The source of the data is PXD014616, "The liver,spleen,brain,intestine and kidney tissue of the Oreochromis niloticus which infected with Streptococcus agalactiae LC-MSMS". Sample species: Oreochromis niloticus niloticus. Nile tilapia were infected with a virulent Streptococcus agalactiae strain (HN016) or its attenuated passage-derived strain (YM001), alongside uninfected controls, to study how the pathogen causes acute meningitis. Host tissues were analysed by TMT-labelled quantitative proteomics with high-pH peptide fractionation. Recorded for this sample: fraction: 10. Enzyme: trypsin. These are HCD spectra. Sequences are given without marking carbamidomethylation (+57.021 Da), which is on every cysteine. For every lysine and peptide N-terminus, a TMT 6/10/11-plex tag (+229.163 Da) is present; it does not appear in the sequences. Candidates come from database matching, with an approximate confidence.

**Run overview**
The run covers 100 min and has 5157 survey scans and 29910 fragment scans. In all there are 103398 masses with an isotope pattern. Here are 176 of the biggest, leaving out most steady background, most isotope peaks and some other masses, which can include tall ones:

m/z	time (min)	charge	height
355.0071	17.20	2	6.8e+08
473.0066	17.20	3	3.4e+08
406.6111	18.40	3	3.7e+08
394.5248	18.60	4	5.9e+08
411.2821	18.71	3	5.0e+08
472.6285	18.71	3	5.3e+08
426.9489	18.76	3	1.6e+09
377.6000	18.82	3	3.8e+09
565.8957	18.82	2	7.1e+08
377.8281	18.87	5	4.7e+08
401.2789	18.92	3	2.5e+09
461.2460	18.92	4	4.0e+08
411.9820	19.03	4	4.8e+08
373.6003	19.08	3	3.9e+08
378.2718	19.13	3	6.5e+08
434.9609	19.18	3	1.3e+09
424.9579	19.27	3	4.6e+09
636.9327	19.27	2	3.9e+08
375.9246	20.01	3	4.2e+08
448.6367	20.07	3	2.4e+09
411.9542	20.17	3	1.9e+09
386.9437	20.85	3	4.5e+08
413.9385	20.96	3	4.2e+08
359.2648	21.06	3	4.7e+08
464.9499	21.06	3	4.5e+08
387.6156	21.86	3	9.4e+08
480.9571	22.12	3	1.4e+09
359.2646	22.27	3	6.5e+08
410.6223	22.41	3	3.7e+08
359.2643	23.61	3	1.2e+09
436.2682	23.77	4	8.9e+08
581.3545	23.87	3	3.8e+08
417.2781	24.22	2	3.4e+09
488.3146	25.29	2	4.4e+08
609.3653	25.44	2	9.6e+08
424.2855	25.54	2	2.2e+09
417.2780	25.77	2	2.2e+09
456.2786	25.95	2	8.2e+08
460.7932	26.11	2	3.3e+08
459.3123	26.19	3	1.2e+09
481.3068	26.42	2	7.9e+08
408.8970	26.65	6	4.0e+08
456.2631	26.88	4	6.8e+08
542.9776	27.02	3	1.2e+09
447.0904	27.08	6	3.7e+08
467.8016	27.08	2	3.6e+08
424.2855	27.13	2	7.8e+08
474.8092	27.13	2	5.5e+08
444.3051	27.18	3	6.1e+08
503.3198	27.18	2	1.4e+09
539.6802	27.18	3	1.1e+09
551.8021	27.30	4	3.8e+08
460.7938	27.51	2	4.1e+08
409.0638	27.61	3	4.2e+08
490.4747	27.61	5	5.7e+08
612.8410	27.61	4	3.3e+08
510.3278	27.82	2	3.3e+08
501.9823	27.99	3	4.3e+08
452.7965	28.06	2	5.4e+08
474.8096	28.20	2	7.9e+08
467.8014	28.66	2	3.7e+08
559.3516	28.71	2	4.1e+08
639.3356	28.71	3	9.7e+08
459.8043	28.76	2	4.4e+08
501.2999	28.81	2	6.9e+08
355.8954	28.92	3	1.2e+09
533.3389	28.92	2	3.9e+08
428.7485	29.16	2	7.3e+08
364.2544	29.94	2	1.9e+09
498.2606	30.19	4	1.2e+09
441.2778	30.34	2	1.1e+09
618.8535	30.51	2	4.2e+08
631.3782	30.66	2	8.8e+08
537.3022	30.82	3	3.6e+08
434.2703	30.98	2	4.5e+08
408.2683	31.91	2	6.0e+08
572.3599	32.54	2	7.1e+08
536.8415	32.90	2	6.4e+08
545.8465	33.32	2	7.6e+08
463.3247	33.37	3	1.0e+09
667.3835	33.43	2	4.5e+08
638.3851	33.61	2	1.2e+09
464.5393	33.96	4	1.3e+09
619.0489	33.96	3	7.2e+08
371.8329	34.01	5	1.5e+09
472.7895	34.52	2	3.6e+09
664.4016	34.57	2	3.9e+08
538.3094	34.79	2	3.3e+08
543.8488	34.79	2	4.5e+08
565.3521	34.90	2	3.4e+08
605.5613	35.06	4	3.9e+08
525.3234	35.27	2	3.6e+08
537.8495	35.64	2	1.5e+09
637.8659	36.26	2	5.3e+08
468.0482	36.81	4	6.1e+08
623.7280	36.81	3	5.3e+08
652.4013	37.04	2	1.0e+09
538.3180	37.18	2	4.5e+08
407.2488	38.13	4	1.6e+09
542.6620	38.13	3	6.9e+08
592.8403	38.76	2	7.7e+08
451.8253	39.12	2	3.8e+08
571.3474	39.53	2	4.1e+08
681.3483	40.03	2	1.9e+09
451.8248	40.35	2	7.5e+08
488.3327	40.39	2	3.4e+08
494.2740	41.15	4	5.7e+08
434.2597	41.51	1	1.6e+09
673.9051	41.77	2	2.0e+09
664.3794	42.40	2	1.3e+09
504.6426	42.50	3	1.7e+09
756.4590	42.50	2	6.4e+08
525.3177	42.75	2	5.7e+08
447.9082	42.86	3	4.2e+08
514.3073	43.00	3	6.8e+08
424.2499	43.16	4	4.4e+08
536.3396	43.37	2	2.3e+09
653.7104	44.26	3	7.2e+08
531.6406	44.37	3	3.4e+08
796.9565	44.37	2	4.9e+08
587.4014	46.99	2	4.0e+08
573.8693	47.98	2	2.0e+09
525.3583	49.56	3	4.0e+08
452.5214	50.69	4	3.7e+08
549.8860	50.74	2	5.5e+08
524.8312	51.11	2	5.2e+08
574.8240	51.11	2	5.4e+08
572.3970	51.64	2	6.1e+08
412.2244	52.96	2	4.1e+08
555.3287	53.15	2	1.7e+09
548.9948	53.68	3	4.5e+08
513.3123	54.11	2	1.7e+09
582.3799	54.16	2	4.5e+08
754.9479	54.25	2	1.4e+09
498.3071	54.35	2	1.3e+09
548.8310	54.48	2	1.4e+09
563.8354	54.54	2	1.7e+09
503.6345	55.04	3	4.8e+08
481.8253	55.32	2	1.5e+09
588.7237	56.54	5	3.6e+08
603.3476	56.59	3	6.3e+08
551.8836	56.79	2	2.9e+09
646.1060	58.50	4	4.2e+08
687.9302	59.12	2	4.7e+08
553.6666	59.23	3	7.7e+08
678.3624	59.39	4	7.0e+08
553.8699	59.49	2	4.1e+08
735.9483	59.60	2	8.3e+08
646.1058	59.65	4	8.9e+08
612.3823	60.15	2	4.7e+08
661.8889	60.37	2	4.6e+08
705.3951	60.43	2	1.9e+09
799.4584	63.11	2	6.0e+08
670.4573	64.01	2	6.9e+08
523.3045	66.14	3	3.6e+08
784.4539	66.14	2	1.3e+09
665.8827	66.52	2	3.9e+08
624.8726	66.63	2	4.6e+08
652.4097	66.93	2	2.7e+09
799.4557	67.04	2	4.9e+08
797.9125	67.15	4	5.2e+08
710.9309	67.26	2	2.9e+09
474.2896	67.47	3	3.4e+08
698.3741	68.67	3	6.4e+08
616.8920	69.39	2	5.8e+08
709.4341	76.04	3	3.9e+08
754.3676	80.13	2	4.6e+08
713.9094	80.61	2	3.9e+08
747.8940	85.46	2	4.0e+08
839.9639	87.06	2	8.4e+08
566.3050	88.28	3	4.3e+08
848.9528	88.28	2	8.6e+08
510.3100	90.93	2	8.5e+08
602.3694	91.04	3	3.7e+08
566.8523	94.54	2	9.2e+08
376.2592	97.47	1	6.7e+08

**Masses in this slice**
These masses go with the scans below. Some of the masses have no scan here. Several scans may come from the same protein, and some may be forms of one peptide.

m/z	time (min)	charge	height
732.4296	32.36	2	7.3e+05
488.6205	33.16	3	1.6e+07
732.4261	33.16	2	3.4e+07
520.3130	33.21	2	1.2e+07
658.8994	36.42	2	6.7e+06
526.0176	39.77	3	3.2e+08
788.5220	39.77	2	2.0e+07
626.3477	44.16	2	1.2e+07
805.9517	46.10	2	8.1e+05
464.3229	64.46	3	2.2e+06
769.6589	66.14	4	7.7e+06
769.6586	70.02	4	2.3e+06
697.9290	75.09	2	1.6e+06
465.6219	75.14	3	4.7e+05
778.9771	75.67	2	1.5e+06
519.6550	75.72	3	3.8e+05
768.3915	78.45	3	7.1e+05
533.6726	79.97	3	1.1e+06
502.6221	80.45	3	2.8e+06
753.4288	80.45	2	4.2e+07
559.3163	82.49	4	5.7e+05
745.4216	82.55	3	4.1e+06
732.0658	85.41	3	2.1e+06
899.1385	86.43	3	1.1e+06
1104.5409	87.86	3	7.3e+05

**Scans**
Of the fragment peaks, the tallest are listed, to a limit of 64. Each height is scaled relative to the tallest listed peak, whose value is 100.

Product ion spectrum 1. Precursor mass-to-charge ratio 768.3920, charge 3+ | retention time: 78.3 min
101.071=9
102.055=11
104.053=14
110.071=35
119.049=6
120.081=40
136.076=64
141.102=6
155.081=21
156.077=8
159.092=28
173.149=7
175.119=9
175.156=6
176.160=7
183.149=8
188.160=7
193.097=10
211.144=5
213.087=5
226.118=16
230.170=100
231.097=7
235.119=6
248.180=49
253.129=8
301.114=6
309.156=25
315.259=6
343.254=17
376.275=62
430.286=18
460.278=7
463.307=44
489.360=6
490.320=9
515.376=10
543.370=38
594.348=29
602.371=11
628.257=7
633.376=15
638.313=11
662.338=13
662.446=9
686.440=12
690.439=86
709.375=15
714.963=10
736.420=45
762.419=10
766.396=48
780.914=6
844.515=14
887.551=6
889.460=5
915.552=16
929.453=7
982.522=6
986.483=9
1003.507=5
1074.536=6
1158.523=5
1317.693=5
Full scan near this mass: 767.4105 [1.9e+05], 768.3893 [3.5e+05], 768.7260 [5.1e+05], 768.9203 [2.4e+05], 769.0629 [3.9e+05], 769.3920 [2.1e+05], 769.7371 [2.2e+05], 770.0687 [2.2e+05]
Call: LSLFPGATEGDGYGDMSK
Conf.: almost certain, 99%
Peak identities: 230.170 (whole tag) | 690.439 (b4) | 136.076 (immonium Y) | 376.275 (y1) | 766.396 (y5) | 463.307 (y2) | 120.081 (immonium F) | 543.370 (b3) | 594.348 (y3) | 155.081 (internal-PG) | 430.286 (b2) | 343.254 (b1) | 226.118 (internal-PGA) | 915.552 (b7) | 709.375 (y4) | 844.515 (b6) | 104.053 (immonium M) | 102.055 (immonium E) | 515.376 (a3) | 986.483 (y7) | 662.446 (a4) | 231.097 (internal-TE) | 929.453 (y6) | 315.259 (a1) | 887.551 (a7) | 213.087 (internal-TE-H2O) | 1158.523 (y9) | 1317.693 (b11)

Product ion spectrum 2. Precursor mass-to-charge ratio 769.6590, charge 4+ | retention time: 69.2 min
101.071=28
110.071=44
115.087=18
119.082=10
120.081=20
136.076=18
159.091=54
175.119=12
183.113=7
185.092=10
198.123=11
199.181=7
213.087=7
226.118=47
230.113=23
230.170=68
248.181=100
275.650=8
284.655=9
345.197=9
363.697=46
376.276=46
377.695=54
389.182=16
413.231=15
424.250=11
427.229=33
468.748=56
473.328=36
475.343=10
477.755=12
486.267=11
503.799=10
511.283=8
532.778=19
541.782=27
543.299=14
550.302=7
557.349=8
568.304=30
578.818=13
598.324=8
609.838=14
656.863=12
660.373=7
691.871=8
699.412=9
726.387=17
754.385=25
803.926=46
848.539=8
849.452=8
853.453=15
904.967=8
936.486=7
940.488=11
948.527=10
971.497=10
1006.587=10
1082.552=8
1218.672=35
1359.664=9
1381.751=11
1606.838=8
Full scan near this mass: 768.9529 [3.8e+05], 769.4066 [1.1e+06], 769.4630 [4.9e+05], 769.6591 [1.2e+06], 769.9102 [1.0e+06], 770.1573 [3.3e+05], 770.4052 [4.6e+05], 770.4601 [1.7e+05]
Call: GHSGWVTQIATTPKYPDMILSASR at M+1
Conf.: more likely than not, 80%
Peak identities: 230.170 (whole tag) | 468.748 (b7-H2O++) | 377.695 (b5++) | 159.091 (immonium W) | 110.071 (immonium H) | 427.229 (b6++) | 568.304 (b4) | 101.071 (immonium Q) | 541.782 (b8++) | 754.385 (b5) | 532.778 (b8-H2O++) | 136.076 (immonium Y) | 726.387 (a5) | 853.453 (b6) | 175.119 (y1) | 477.755 (b7++) | 424.250 (b2) | 971.497 (y9-H2O) | 284.655 (b4++) | 511.283 (b3) | 275.650 (b4-H2O++) | 1082.552 (b8) | 598.324 (b9++) | 936.486 (b7-H2O)

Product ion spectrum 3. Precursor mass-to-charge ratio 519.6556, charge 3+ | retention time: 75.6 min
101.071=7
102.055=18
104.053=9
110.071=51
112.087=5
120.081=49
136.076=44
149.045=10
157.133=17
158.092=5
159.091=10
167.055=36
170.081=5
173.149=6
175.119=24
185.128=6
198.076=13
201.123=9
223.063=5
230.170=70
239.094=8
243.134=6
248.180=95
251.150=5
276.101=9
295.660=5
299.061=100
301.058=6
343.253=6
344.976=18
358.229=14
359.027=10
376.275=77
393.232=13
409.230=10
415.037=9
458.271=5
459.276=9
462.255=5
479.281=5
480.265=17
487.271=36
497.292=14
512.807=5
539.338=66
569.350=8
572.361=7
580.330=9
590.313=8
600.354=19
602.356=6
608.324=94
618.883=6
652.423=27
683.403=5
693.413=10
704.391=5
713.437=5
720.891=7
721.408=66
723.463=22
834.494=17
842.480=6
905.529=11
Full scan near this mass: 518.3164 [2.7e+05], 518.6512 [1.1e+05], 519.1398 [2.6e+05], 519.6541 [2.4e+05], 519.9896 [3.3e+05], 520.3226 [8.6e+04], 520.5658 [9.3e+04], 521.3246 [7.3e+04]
Call: YSQILALYK
Conf.: almost certain, 99%
Peak identities: 608.324 (b3) | 376.275 (y1) | 230.170 (whole tag) | 539.338 (y2) | 721.408 (b4) | 136.076 (immonium Y) | 652.423 (y3) | 723.463 (y4) | 834.494 (b5) | 480.265 (b2) | 393.232 (b1) | 905.529 (b6) | 693.413 (a4) | 580.330 (a3) | 590.313 (b3-H2O) | 101.071 (immonium Q) | 462.255 (b2-H2O)

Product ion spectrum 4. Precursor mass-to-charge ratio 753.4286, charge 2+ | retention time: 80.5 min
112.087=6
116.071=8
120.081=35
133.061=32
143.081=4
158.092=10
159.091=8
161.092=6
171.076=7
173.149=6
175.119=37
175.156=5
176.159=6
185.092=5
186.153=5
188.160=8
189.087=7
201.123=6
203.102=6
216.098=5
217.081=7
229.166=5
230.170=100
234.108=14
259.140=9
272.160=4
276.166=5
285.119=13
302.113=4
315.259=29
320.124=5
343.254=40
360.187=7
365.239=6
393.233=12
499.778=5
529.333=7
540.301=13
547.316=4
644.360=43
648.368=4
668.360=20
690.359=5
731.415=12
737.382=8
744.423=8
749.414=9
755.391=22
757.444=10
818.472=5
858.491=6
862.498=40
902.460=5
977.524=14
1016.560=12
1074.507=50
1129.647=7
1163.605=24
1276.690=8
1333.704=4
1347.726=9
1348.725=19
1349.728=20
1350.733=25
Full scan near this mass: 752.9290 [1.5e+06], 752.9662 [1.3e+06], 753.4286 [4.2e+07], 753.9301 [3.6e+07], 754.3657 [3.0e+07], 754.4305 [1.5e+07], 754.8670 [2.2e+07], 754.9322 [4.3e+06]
Call: LWDLTTGLTTR
Conf.: almost certain, 99%
Peak identities: 230.170 (whole tag) | 644.360 (b3) | 862.498 (y8) | 343.254 (b1) | 175.119 (y1) | 315.259 (a1) | 1163.605 (y10) | 977.524 (y9) | 1016.560 (b7) | 158.092 (y1-NH3) | 757.444 (b4) | 259.140 (y2-NH3) | 749.414 (y7) | 744.423 (p-H2O++) | 159.091 (immonium W) | 1129.647 (b8) | 529.333 (b2) | 360.187 (y3-NH3) | 858.491 (b5) | 112.087 (immonium R-NH3) | 276.166 (y2) | 272.160 (internal-TGL) | 547.316 (y5) | 648.368 (y6)

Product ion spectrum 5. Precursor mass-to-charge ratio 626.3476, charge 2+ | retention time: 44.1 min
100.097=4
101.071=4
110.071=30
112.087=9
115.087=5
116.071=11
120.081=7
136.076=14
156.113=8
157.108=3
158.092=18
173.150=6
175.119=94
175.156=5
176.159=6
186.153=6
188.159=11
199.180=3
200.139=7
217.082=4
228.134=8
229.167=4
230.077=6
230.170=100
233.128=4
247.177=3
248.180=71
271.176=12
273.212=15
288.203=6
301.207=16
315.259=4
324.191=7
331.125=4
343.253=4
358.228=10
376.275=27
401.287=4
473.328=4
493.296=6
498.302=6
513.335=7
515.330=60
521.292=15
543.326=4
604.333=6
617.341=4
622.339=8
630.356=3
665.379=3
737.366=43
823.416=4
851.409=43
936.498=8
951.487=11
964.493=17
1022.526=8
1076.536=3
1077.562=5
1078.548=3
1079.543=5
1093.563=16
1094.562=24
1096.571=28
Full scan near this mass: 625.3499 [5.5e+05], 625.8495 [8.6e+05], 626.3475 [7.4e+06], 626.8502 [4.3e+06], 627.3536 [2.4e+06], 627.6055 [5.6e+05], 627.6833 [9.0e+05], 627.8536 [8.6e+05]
Call: AGYTDNLIR
Conf.: almost certain, 99%
Peak identities: 230.170 (whole tag) | 175.119 (y1) | 515.330 (y4) | 851.409 (b6) | 737.366 (b5) | 158.092 (y1-NH3) | 964.493 (b7) | 301.207 (b1) | 273.212 (a1) | 521.292 (b3) | 136.076 (immonium Y) | 271.176 (y2-NH3) | 951.487 (y8) | 358.228 (b2) | 112.087 (immonium R-NH3) | 936.498 (a7) | 622.339 (b4) | 228.134 (internal-NL) | 200.139 (internal-NL-CO) | 498.302 (y4-NH3) | 288.203 (y2) | 493.296 (a3) | 230.077 (internal-DN) | 604.333 (b4-H2O) | 331.125 (internal-TDN) | 823.416 (a6) | 217.082 (internal-TD) | 617.341 (p-H2O++) | 401.287 (y3) | 630.356 (y5) | 157.108 (y1-H2O)

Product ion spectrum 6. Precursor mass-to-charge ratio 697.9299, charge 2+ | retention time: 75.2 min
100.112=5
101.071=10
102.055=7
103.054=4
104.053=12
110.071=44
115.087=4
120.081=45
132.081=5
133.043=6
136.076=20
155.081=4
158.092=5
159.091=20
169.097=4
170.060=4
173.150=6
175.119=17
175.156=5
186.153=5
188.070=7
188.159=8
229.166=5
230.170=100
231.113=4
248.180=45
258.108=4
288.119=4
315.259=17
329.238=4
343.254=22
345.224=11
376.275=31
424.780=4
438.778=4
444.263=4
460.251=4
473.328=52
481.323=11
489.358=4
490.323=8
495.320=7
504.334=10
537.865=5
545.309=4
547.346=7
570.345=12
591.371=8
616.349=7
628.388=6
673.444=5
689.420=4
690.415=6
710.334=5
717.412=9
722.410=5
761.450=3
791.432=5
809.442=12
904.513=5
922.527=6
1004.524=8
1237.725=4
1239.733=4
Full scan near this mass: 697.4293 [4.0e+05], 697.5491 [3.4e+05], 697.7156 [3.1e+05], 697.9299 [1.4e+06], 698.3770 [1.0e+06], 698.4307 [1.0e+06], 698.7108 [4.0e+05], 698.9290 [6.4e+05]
Call: IFTMSIPK
Conf.: almost certain, 99%
Peak identities: 230.170 (whole tag) | 473.328 (y2) | 120.081 (immonium F) | 376.275 (y1) | 343.254 (b1) | 315.259 (a1) | 809.442 (b5) | 104.053 (immonium M) | 591.371 (b3) | 490.323 (b2) | 922.527 (b6) | 791.432 (b5-H2O) | 722.410 (b4) | 904.513 (b6-H2O) | 673.444 (y4) | 444.263 (y6-H2O++) | 689.420 (p-NH3++)

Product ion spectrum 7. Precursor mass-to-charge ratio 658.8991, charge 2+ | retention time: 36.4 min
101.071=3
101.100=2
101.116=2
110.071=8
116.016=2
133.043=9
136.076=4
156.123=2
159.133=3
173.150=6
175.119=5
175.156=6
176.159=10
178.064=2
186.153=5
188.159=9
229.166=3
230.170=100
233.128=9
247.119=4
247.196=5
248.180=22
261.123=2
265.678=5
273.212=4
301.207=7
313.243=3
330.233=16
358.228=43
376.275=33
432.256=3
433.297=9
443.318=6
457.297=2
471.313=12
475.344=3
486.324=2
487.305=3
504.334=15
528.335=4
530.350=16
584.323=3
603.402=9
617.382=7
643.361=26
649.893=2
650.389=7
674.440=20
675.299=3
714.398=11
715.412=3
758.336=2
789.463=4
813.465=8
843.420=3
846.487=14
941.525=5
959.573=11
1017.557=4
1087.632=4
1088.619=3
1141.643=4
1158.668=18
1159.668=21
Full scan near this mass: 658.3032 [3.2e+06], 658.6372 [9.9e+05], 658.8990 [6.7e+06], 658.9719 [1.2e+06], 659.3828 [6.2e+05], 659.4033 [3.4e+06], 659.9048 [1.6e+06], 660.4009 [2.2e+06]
Call: QIGDAVQK
Conf.: almost certain, 99%
Peak identities: 230.170 (whole tag) | 358.228 (b1) | 376.275 (y1) | 643.361 (b4) | 674.440 (y4) | 330.233 (a1) | 504.334 (y2) | 846.487 (y6) | 471.313 (b2) | 959.573 (y7) | 714.398 (b5) | 603.402 (y3) | 813.465 (b6) | 650.389 (p-NH3++) | 443.318 (a2) | 941.525 (b7) | 789.463 (y5) | 528.335 (b3) | 487.305 (y2-NH3) | 101.071 (immonium Q) | 649.893 (p-H2O++) | 486.324 (y2-H2O)

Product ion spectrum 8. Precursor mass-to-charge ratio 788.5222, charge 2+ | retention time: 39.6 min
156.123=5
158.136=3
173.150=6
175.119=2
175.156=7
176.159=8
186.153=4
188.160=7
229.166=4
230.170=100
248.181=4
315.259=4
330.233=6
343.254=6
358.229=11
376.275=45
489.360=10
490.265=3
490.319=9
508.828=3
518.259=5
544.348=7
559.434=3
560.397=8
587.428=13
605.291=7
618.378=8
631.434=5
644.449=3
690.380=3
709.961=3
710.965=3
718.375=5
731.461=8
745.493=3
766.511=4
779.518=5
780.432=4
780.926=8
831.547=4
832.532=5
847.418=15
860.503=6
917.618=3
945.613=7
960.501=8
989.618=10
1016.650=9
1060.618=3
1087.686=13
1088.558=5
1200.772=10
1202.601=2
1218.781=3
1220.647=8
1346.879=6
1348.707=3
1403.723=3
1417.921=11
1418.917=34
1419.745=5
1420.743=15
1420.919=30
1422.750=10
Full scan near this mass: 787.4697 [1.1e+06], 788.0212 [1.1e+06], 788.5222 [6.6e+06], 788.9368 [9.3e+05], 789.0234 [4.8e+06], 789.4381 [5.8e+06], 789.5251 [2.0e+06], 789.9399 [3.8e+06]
Call: KSVATAAIK
Conf.: highly likely, 90%
Peak identities: 230.170 (whole tag) | 376.275 (y1) | 1087.686 (b7) | 587.428 (b1) | 358.229 (y5-NH3++) | 1200.772 (b8) | 489.360 (y2) | 989.618 (y8) | 1016.650 (b6) | 560.397 (y3) | 945.613 (b5) | 544.348 (b7++) | 779.518 (p-H2O++) | 631.434 (y4) | 559.434 (a1) | 508.828 (b6++) | 917.618 (a5)
Probably mixed in: QCSIEIQNK [z=2] - 490.319 (y2) | 518.259 (b2) | 605.291 (b3) | 618.378 (y3) | 718.375 (b4) | 731.461 (y4) | 847.418 (b5) | 860.503 (y5) | 960.501 (b6) | 1060.618 (y7) | 1088.558 (b7) | 1202.601 (b8) | 1220.647 (y8)

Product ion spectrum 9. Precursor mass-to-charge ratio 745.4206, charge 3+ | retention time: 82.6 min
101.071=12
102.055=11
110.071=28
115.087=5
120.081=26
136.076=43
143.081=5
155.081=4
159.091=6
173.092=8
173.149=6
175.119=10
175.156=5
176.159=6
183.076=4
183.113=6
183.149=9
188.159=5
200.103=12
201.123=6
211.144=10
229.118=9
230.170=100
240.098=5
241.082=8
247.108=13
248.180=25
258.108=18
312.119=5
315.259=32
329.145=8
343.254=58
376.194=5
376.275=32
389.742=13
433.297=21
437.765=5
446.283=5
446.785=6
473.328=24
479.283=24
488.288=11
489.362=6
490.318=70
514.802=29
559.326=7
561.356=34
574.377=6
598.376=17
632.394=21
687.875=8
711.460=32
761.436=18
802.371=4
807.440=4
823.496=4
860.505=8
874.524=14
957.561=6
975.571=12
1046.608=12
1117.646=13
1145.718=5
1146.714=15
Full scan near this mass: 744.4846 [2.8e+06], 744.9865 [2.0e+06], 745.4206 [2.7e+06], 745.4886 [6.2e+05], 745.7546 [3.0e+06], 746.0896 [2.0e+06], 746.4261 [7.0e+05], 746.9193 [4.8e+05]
Call: LPGTIYTAAQEVEAAGGK
Conf.: almost certain, 99%
Peak identities: 230.170 (whole tag) | 490.318 (y3) | 343.254 (b1) | 136.076 (immonium Y) | 561.356 (y4) | 711.460 (b5) | 376.275 (y1) | 315.259 (a1) | 433.297 (y2) | 632.394 (y5) | 761.436 (y6) | 258.108 (internal-QE) | 598.376 (b4) | 874.524 (b6) | 1117.646 (b9) | 101.071 (immonium Q) | 1046.608 (b8) | 975.571 (b7) | 200.103 (internal-AQ) | 102.055 (immonium E) | 229.118 (internal-EV) | 860.505 (y7) | 329.145 (internal-AQE) | 173.092 (internal-TA) | 957.561 (b7-H2O) | 201.123 (internal-EV-CO) | 143.081 (internal-AA) | 240.098 (internal-QE-H2O) | 115.087 (internal-AA-CO) | 155.081 (internal-PG)

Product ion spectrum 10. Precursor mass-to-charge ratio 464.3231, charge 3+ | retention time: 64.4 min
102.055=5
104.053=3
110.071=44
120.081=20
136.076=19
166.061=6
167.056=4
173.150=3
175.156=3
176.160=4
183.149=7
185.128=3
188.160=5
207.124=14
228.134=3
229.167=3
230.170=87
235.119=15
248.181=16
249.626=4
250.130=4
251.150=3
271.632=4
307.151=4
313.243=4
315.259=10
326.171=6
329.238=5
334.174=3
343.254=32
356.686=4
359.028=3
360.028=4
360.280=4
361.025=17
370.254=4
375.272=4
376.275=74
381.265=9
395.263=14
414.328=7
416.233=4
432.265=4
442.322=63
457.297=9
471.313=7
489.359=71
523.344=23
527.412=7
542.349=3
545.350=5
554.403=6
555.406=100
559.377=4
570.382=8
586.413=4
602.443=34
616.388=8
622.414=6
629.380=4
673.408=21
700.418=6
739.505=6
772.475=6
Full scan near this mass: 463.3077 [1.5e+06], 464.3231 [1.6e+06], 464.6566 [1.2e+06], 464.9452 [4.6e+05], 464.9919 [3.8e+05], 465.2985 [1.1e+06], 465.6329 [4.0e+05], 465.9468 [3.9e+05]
Call: LVIPHLLK
Conf.: almost certain, 99%
Peak identities: 555.406 (b3) | 230.170 (whole tag) | 376.275 (y1) | 489.359 (y2) | 442.322 (b2) | 110.071 (immonium H) | 602.443 (y3) | 343.254 (b1) | 235.119 (internal-PH) | 207.124 (internal-PH-CO) | 395.263 (b5++) | 315.259 (a1) | 527.412 (a3) | 414.328 (a2) | 739.505 (y4) | 370.254 (y4++) | 251.150 (internal-HL)

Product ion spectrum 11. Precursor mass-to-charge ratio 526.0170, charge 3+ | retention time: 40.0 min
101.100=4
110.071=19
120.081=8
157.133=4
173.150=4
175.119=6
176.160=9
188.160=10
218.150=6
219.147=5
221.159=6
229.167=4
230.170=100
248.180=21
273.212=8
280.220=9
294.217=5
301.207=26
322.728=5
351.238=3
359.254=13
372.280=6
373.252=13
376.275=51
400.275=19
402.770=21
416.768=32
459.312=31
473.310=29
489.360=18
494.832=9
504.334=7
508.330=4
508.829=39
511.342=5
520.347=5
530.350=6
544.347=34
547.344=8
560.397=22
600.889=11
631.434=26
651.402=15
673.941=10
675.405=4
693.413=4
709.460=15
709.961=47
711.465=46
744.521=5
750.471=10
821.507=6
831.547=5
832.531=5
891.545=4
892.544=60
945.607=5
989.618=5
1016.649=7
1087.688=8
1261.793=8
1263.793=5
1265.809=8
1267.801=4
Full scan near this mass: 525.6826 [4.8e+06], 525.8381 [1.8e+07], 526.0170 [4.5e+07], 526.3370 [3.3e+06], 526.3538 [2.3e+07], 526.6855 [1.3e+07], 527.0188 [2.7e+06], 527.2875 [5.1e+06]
The same neutral mass as scan 8, at another charge and at about the same time. Recurring here: that scan's b6++, b7, b7++, y1, y2, y3, y4 and y8.
Call: KSVATAAIK
Conf.: highly likely, 95%
Peak identities: 230.170 (whole tag) | 376.275 (y1) | 508.829 (b6++) | 544.347 (b7++) | 473.310 (b5++) | 631.434 (y4) | 560.397 (y3) | 489.360 (y2) | 600.889 (b8++) | 1087.688 (b7) | 1016.649 (b6) | 294.217 (b1++) | 989.618 (y8) | 520.347 (p-NH3+++) | 945.607 (b5)

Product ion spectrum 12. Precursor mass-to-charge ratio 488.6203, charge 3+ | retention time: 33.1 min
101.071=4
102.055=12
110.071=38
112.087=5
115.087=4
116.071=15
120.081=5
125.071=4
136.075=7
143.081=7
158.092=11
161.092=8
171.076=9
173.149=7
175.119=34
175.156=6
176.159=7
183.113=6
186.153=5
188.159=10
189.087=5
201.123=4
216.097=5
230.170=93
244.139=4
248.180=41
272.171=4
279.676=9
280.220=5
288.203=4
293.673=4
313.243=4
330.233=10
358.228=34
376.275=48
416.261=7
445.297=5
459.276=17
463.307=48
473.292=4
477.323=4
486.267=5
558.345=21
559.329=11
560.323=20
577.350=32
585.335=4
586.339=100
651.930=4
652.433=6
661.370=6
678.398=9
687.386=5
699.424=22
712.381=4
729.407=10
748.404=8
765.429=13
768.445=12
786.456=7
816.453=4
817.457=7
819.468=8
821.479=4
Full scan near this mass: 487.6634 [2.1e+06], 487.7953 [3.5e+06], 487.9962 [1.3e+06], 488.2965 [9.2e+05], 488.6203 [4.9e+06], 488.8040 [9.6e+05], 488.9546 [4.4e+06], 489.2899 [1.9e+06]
Call: QEVISTNSK
Conf.: almost certain, 99%
Peak identities: 586.339 (b3) | 230.170 (whole tag) | 463.307 (y2) | 376.275 (y1) | 358.228 (b1) | 577.350 (y3) | 699.424 (b4) | 558.345 (a3) | 560.323 (y3-NH3) | 459.276 (a2) | 765.429 (y5) | 768.445 (b5-H2O) | 102.055 (immonium E) | 330.233 (a1) | 171.076 (internal-ST-H2O) | 678.398 (y4) | 748.404 (y5-NH3) | 161.092 (internal-ST-CO) | 786.456 (b5) | 183.113 (internal-IS-H2O) | 661.370 (y4-NH3) | 216.097 (internal-TN) | 445.297 (y2-H2O) | 189.087 (internal-ST) | 101.071 (immonium Q) | 201.123 (internal-IS)

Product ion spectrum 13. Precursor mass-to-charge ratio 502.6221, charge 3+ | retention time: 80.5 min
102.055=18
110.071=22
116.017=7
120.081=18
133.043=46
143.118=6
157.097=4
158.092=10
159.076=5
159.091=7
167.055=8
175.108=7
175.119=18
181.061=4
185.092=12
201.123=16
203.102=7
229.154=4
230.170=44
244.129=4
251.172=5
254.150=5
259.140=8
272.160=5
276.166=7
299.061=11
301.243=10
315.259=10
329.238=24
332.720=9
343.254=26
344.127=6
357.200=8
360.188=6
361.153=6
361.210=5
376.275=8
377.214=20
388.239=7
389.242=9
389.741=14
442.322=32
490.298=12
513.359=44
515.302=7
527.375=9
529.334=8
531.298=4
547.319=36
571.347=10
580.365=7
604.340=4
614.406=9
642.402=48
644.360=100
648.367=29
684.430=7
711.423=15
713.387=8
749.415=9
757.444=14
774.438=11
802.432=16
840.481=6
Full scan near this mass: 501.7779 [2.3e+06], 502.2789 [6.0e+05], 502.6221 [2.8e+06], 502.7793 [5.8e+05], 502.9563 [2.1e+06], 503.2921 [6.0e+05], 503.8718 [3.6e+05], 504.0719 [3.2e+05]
Same neutral mass as scan 4, in a different charge state and at about the same time. Shared peaks include that scan's b2, b3, b4, y1, y2, y5, y6 and y7.
Call: LWDLTTGLTTR
Conf.: almost certain, 99%
Peak identities: 644.360 (b3) | 230.170 (whole tag) | 547.319 (y5) | 648.367 (y6) | 343.254 (b1) | 377.214 (y3) | 175.119 (y1) | 757.444 (b4) | 490.298 (y4) | 315.259 (a1) | 158.092 (y1-NH3) | 749.415 (y7) | 529.334 (b2) | 259.140 (y2-NH3) | 159.091 (immonium W) | 276.166 (y2) | 360.188 (y3-NH3) | 840.481 (b5-H2O) | 254.150 (internal-TGL-H2O) | 272.160 (internal-TGL)

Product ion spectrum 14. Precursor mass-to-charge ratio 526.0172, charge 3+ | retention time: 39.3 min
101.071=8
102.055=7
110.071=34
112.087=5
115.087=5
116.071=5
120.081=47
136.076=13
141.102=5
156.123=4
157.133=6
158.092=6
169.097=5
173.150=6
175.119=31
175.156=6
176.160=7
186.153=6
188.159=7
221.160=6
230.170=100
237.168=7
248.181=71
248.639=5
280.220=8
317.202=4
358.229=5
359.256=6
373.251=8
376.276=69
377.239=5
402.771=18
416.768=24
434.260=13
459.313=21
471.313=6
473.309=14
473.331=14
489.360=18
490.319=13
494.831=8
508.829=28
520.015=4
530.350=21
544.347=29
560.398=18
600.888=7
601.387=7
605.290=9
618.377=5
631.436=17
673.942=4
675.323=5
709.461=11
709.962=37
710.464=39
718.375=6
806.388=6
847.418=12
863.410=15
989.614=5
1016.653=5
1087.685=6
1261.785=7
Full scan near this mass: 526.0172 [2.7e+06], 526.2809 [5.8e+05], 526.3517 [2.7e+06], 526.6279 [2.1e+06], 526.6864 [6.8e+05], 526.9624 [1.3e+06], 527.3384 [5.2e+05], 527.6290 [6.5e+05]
Same neutral mass as scan 8, at another charge and at about the same time. Shared peaks include that scan's b6++, b7, b7++, y1, y2, y3, y4 and y8.
Call: KSVATAAIK
Conf.: almost certain, 99%
Peak identities: 230.170 (whole tag) | 376.276 (y1) | 544.347 (b7++) | 508.829 (b6++) | 489.360 (y2) | 560.398 (y3) | 631.436 (y4) | 473.309 (b5++) | 601.387 (b8++ iso1) | 600.888 (b8++) | 1087.685 (b7) | 1016.653 (b6) | 989.614 (y8) | 358.229 (y5-NH3++) | 520.015 (p-H2O+++)

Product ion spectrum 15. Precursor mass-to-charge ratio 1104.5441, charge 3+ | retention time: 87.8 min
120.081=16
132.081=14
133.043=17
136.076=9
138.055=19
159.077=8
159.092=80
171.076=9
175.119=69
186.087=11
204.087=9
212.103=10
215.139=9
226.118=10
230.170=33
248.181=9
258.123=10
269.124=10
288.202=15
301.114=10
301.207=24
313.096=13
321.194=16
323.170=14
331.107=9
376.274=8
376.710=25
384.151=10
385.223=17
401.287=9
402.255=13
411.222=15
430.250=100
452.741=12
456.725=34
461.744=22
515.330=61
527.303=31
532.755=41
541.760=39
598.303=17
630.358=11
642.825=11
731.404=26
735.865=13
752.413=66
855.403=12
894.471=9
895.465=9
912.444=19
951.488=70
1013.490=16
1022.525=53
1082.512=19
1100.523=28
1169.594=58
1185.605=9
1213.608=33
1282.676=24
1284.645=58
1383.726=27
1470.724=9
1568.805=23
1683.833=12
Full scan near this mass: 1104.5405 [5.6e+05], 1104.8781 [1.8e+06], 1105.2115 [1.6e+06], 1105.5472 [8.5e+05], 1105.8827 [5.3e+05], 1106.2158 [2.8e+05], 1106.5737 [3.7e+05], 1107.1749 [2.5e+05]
Against scan 5, the neutral mass is about 2059.93 Da heavier. Recurring here: scan 5's b1, y1, y2, y3, y4, y5 and y8.
Call: AEPPQCTSLAWSADGQTLFAGYTDNLIR
Conf.: almost certain, 99%
Peak identities: 430.250 (b2) | 159.092 (immonium W) | 951.488 (y8) | 175.119 (y1) | 752.413 (b5) | 515.330 (y4) | 1169.594 (y10) | 1284.645 (b10) | 1022.525 (y9) | 1213.608 (b9) | 230.170 (whole tag) | 527.303 (b3) | 1100.523 (b8) | 1383.726 (y12) | 731.404 (y6) | 1282.676 (y11) | 301.207 (b1) | 1568.805 (y14) | 1082.512 (b8-H2O) | 912.444 (b6) | 133.043 (immonium C(cam)) | 1013.490 (b7) | 120.081 (immonium F) | 288.202 (y2) | 323.170 (internal-PPQ) | 402.255 (a2) | 1683.833 (y15) | 186.087 (internal-GQ) | 630.358 (y5) | 301.114 (internal-DGQ) | 226.118 (internal-PQ) | 258.123 (internal-AW) | 136.076 (immonium Y) | 1470.724 (b11) | 401.287 (y3) | 894.471 (y7) | 215.139 (internal-TL) | 1185.605 (a9) | 159.077 (internal-SA)

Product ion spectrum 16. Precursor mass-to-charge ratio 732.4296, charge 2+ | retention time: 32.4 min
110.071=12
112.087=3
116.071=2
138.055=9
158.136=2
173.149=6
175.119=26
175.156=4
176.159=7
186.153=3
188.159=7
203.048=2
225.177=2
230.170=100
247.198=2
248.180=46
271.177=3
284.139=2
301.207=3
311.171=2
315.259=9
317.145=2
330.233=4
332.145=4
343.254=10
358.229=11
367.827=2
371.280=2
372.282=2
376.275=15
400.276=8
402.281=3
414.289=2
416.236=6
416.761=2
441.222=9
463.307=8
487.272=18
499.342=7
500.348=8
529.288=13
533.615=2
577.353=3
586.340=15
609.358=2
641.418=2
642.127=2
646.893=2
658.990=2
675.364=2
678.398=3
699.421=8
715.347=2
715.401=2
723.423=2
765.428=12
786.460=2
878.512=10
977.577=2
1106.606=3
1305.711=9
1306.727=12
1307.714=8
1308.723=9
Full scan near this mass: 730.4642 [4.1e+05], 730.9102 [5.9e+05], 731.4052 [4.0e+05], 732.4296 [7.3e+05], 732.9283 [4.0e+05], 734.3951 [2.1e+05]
Same neutral mass as scan 12, at another charge. Recurring here: that scan's b3, b4, b5, y1, y2, y3, y4 and y5.
Call: QEVISTNSK
Conf.: almost certain, 99%
Peak identities: 230.170 (whole tag) | 487.272 (b2) | 586.340 (b3) | 376.275 (y1) | 765.428 (y5) | 358.229 (b1) | 878.512 (y6) | 463.307 (y2) | 699.421 (b4) | 330.233 (a1) | 678.398 (y4) | 577.353 (y3) | 723.423 (p-H2O++) | 786.460 (b5) | 977.577 (y7)

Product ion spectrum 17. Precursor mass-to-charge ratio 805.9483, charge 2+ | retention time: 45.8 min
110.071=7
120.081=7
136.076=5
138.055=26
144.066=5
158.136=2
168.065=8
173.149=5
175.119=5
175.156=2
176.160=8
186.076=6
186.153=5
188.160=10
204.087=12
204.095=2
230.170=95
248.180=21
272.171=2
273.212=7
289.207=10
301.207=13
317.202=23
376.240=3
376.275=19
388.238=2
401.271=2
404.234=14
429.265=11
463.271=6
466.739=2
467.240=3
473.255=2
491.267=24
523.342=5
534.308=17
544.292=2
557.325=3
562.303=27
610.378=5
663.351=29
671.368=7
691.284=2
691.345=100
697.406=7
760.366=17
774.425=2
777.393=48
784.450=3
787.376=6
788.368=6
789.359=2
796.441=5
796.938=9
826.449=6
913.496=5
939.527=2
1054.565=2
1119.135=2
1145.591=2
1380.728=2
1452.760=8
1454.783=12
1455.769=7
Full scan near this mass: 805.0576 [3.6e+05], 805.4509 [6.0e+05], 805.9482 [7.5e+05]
Call: AQQNLESSFK at M+1
Conf.: almost certain, 99%
Peak identities: 230.170 (whole tag) | 376.275 (y1) | 301.207 (b1) | 429.265 (b2) | 796.938 (p-NH3++) | 671.368 (b4) | 120.081 (immonium F) | 273.212 (a1) | 697.406 (y4) | 826.449 (y5) | 523.342 (y2) | 913.496 (b6) | 610.378 (y3) | 796.441 (p-H2O++) | 557.325 (b3) | 784.450 (b5) | 939.527 (y6) | 401.271 (a2)

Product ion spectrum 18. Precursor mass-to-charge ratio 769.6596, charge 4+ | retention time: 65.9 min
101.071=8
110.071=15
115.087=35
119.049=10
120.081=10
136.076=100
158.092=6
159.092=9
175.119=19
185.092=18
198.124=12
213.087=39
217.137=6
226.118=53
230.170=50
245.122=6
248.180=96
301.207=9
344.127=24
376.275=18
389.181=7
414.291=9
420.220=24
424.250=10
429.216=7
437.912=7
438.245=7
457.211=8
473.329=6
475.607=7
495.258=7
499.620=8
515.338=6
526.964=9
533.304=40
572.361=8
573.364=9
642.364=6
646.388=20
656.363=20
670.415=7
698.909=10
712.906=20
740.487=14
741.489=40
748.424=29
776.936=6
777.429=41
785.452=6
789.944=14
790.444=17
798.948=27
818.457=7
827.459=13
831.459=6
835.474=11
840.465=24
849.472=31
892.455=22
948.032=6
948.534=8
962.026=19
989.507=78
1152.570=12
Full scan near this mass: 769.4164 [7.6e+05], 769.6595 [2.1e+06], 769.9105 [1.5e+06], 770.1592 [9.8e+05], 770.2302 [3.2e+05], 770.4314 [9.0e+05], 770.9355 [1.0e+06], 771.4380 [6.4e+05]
Call: GHSGWVTQ[Deamidated]IATTPKYPDMILSASR
Conf.: about even, 50%
Close rivals: GHSGWVTQIATTPKYPDMILSASR at M+1, about even, 40%
Deamidation and a 13C precursor both add about 1 Da.
Peak identities for the leading candidate: 136.076 (immonium Y) | 989.507 (y9) | 230.170 (whole tag) | 777.429 (y7) | 533.304 (y5) | 344.127 (internal-PDM) | 420.220 (y4) | 892.455 (y8) | 646.388 (y6) | 175.119 (y1) | 110.071 (immonium H) | 1152.570 (y10) | 424.250 (b2) | 159.092 (immonium W) | 457.211 (internal-PDMI) | 495.258 (y9++) | 158.092 (y1-NH3) | 245.122 (y2-NH3)

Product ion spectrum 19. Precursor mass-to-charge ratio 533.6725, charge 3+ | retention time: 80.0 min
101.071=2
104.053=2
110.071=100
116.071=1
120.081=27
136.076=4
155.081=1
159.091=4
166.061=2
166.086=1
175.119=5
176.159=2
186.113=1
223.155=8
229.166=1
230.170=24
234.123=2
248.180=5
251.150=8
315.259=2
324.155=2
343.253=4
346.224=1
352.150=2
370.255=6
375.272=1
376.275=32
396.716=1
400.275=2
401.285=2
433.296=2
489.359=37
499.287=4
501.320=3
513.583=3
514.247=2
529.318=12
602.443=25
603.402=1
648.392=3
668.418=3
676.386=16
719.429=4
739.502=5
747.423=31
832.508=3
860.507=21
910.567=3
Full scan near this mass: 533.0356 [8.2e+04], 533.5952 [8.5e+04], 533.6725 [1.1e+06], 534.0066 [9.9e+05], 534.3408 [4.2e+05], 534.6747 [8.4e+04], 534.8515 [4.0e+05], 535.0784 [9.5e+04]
Call: LGEFALHLLK
Conf.: almost certain, 99%
Peak identities: 110.071 (immonium H) | 489.359 (y2) | 376.275 (y1) | 747.423 (b5) | 120.081 (immonium F) | 602.443 (y3) | 230.170 (whole tag) | 860.507 (b6) | 676.386 (b4) | 529.318 (b3) | 251.150 (internal-LH) | 223.155 (internal-LH-CO) | 370.255 (y4++) | 739.502 (y4) | 719.429 (a5) | 343.253 (b1) | 499.287 (b7++) | 648.392 (a4) | 832.508 (a6) | 501.320 (a3) | 315.259 (a1) | 400.275 (b2)

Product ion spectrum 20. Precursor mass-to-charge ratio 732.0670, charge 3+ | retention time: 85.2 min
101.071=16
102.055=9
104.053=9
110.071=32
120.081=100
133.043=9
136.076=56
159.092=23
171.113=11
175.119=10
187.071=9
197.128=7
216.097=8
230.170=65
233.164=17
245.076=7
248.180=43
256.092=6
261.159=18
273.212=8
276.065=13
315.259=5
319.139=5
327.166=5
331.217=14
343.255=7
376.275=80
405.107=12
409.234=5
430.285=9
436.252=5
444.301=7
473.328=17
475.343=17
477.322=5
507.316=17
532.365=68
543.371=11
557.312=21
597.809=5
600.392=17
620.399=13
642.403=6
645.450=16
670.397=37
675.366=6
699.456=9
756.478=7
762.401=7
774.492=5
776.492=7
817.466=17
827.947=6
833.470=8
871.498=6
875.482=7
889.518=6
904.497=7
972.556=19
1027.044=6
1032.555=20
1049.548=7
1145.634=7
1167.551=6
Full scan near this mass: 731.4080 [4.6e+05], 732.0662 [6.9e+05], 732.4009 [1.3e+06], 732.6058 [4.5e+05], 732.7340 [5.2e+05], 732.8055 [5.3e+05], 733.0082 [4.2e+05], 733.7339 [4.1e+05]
Call: SLNMSLGEEDLGVLMK
Conf.: highly likely, 90%
Peak identities: 376.275 (y1) | 230.170 (whole tag) | 507.316 (y2) | 620.399 (y3) | 430.285 (b2) | 104.053 (immonium M) | 102.055 (immonium E) | 875.482 (b6) | 762.401 (b5) | 776.492 (y5) | 675.366 (b4)

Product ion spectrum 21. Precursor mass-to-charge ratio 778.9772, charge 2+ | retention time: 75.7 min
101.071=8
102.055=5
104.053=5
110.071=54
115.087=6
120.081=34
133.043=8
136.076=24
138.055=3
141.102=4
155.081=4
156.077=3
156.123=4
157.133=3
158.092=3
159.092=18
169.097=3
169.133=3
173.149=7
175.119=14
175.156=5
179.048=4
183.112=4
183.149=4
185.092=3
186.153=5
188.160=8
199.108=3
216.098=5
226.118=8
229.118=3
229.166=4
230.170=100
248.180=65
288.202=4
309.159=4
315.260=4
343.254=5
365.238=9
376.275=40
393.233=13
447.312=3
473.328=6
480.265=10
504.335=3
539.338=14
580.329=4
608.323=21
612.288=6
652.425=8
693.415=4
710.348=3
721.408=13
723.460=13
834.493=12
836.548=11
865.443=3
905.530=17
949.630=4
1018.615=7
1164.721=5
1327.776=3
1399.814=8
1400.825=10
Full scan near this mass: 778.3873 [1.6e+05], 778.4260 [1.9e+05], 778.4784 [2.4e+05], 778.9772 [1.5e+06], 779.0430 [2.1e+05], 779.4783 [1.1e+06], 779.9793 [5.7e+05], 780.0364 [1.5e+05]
The same neutral mass as scan 3, at another charge and at about the same time. The peaks in common include scan 3's b3, b4, b5, b6, y1, y2, y3 and y4.
Call: YSQILALYK
Conf.: almost certain, 99%
Peak identities: 230.170 (whole tag) | 376.275 (y1) | 136.076 (immonium Y) | 608.323 (b3) | 905.530 (b6) | 539.338 (y2) | 393.233 (b1) | 721.408 (b4) | 723.460 (y4) | 834.493 (b5) | 836.548 (y5) | 480.265 (b2) | 365.238 (a1) | 101.071 (immonium Q) | 652.425 (y3) | 1018.615 (b7) | 1164.721 (y8) | 693.415 (a4) | 580.329 (a3) | 949.630 (y6)

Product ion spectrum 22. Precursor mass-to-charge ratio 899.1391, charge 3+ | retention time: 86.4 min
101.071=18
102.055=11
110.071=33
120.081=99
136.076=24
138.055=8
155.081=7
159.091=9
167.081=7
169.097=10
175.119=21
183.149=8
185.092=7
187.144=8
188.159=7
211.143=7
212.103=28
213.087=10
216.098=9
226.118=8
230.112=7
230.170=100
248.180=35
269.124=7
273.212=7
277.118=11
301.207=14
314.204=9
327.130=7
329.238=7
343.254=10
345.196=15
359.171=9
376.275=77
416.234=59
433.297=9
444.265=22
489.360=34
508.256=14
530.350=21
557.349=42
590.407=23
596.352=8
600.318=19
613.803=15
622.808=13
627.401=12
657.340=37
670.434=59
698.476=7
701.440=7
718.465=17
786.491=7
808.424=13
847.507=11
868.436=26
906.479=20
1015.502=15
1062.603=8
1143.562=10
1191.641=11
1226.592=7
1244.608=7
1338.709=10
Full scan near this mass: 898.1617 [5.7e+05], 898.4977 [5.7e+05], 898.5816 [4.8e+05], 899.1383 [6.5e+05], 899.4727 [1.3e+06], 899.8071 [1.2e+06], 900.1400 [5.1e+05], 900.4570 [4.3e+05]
Call: ADPSGPNFQTLFENTEQTLK
Conf.: almost certain, 99%
Peak identities: 230.170 (whole tag) | 120.081 (immonium F) | 376.275 (y1) | 416.234 (b2) | 657.340 (b5) | 489.360 (y2) | 212.103 (internal-PN) | 868.436 (b7) | 590.407 (y3) | 600.318 (b4) | 101.071 (immonium Q) | 718.465 (y4) | 1015.502 (b8) | 301.207 (b1) | 102.055 (immonium E) | 1191.641 (y8) | 277.118 (internal-FE) | 847.507 (y5) | 213.087 (internal-DP) | 1143.562 (b9) | 1338.709 (y9) | 359.171 (internal-PNF) | 216.098 (internal-NT) | 1062.603 (y7) | 1244.608 (b10) | 155.081 (internal-GP) | 1226.592 (b10-H2O) | 185.092 (internal-PS) | 230.112 (internal-QT) | 167.081 (internal-PS-H2O) | 701.440 (y4-NH3) | 269.124 (internal-GPN) | 273.212 (a1)

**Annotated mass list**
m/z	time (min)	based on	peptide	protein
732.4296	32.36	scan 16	QEVISTNSK	gnb2l1
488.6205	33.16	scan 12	QEVISTNSK	gnb2l1
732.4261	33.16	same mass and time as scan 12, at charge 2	QEVISTNSK	gnb2l1
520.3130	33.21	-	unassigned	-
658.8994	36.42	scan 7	QIGDAVQK	HSDL2
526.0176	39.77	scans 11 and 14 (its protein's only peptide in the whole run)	KSVATAAIK	urb1 (rests on one peptide)
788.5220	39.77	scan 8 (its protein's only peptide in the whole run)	KSVATAAIK	urb1 (rests on one peptide)
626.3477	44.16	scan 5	AGYTDNLIR	gnb2l1
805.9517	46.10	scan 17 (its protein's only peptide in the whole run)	AQQNLESSFK at M+1	TRIP10 (rests on one peptide)
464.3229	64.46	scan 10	LVIPHLLK	HSDL2
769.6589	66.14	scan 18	GHSGWVTQ[Deamidated]IATTPKYPDMILSASR (uncertain)	gnb2l1
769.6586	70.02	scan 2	GHSGWVTQIATTPKYPDMILSASR at M+1 (uncertain)	gnb2l1, if the peptide is right
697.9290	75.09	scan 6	IFTMSIPK	tgfb1a
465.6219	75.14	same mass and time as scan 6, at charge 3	IFTMSIPK	tgfb1a
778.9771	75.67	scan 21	YSQILALYK	tgfb1a
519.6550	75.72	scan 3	YSQILALYK	tgfb1a
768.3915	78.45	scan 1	LSLFPGATEGDGYGDMSK	VPS13C
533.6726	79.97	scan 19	LGEFALHLLK	VPS13C
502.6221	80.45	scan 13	LWDLTTGLTTR	gnb2l1
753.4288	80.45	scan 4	LWDLTTGLTTR	gnb2l1
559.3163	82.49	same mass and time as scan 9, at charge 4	LPGTIYTAAQEVEAAGGK	HSDL2
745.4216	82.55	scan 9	LPGTIYTAAQEVEAAGGK	HSDL2
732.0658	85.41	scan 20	SLNMSLGEEDLGVLMK	VPS13C
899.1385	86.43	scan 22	ADPSGPNFQTLFENTEQTLK	VPS13C
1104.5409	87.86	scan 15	AEPPQCTSLAWSADGQTLFAGYTDNLIR	gnb2l1

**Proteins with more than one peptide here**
- Scans 1, 19, 20 and 22: 4 peptides of Vacuolar protein sorting 13 homolog C (VPS13C, I3J5B0). These scans cover residues 900-919, 1054-1071, 1245-1260 and 1806-1815 of its 3521 residues.
- Scans 3, 6 and 21: 2 peptides of Transforming growth factor beta (tgfb1a, I3JEX4). These scans cover residues 251-258 and 327-335 of its 381 residues.
- Scans 4, 5, 12, 13, 15, 16 and 18: 5 peptides of Small ribosomal subunit protein RACK1 (gnb2l1, O42249). These scans cover residues 13-36, 89-99 and 272-308 of its 317 residues. Scan 2 may belong here too.
- Scans 7, 9 and 10: 3 peptides of Hydroxysteroid dehydrogenase-like protein 2 (HSDL2, I3K3U0). These scans cover residues 50-67, 80-87 and 135-142 of its 419 residues.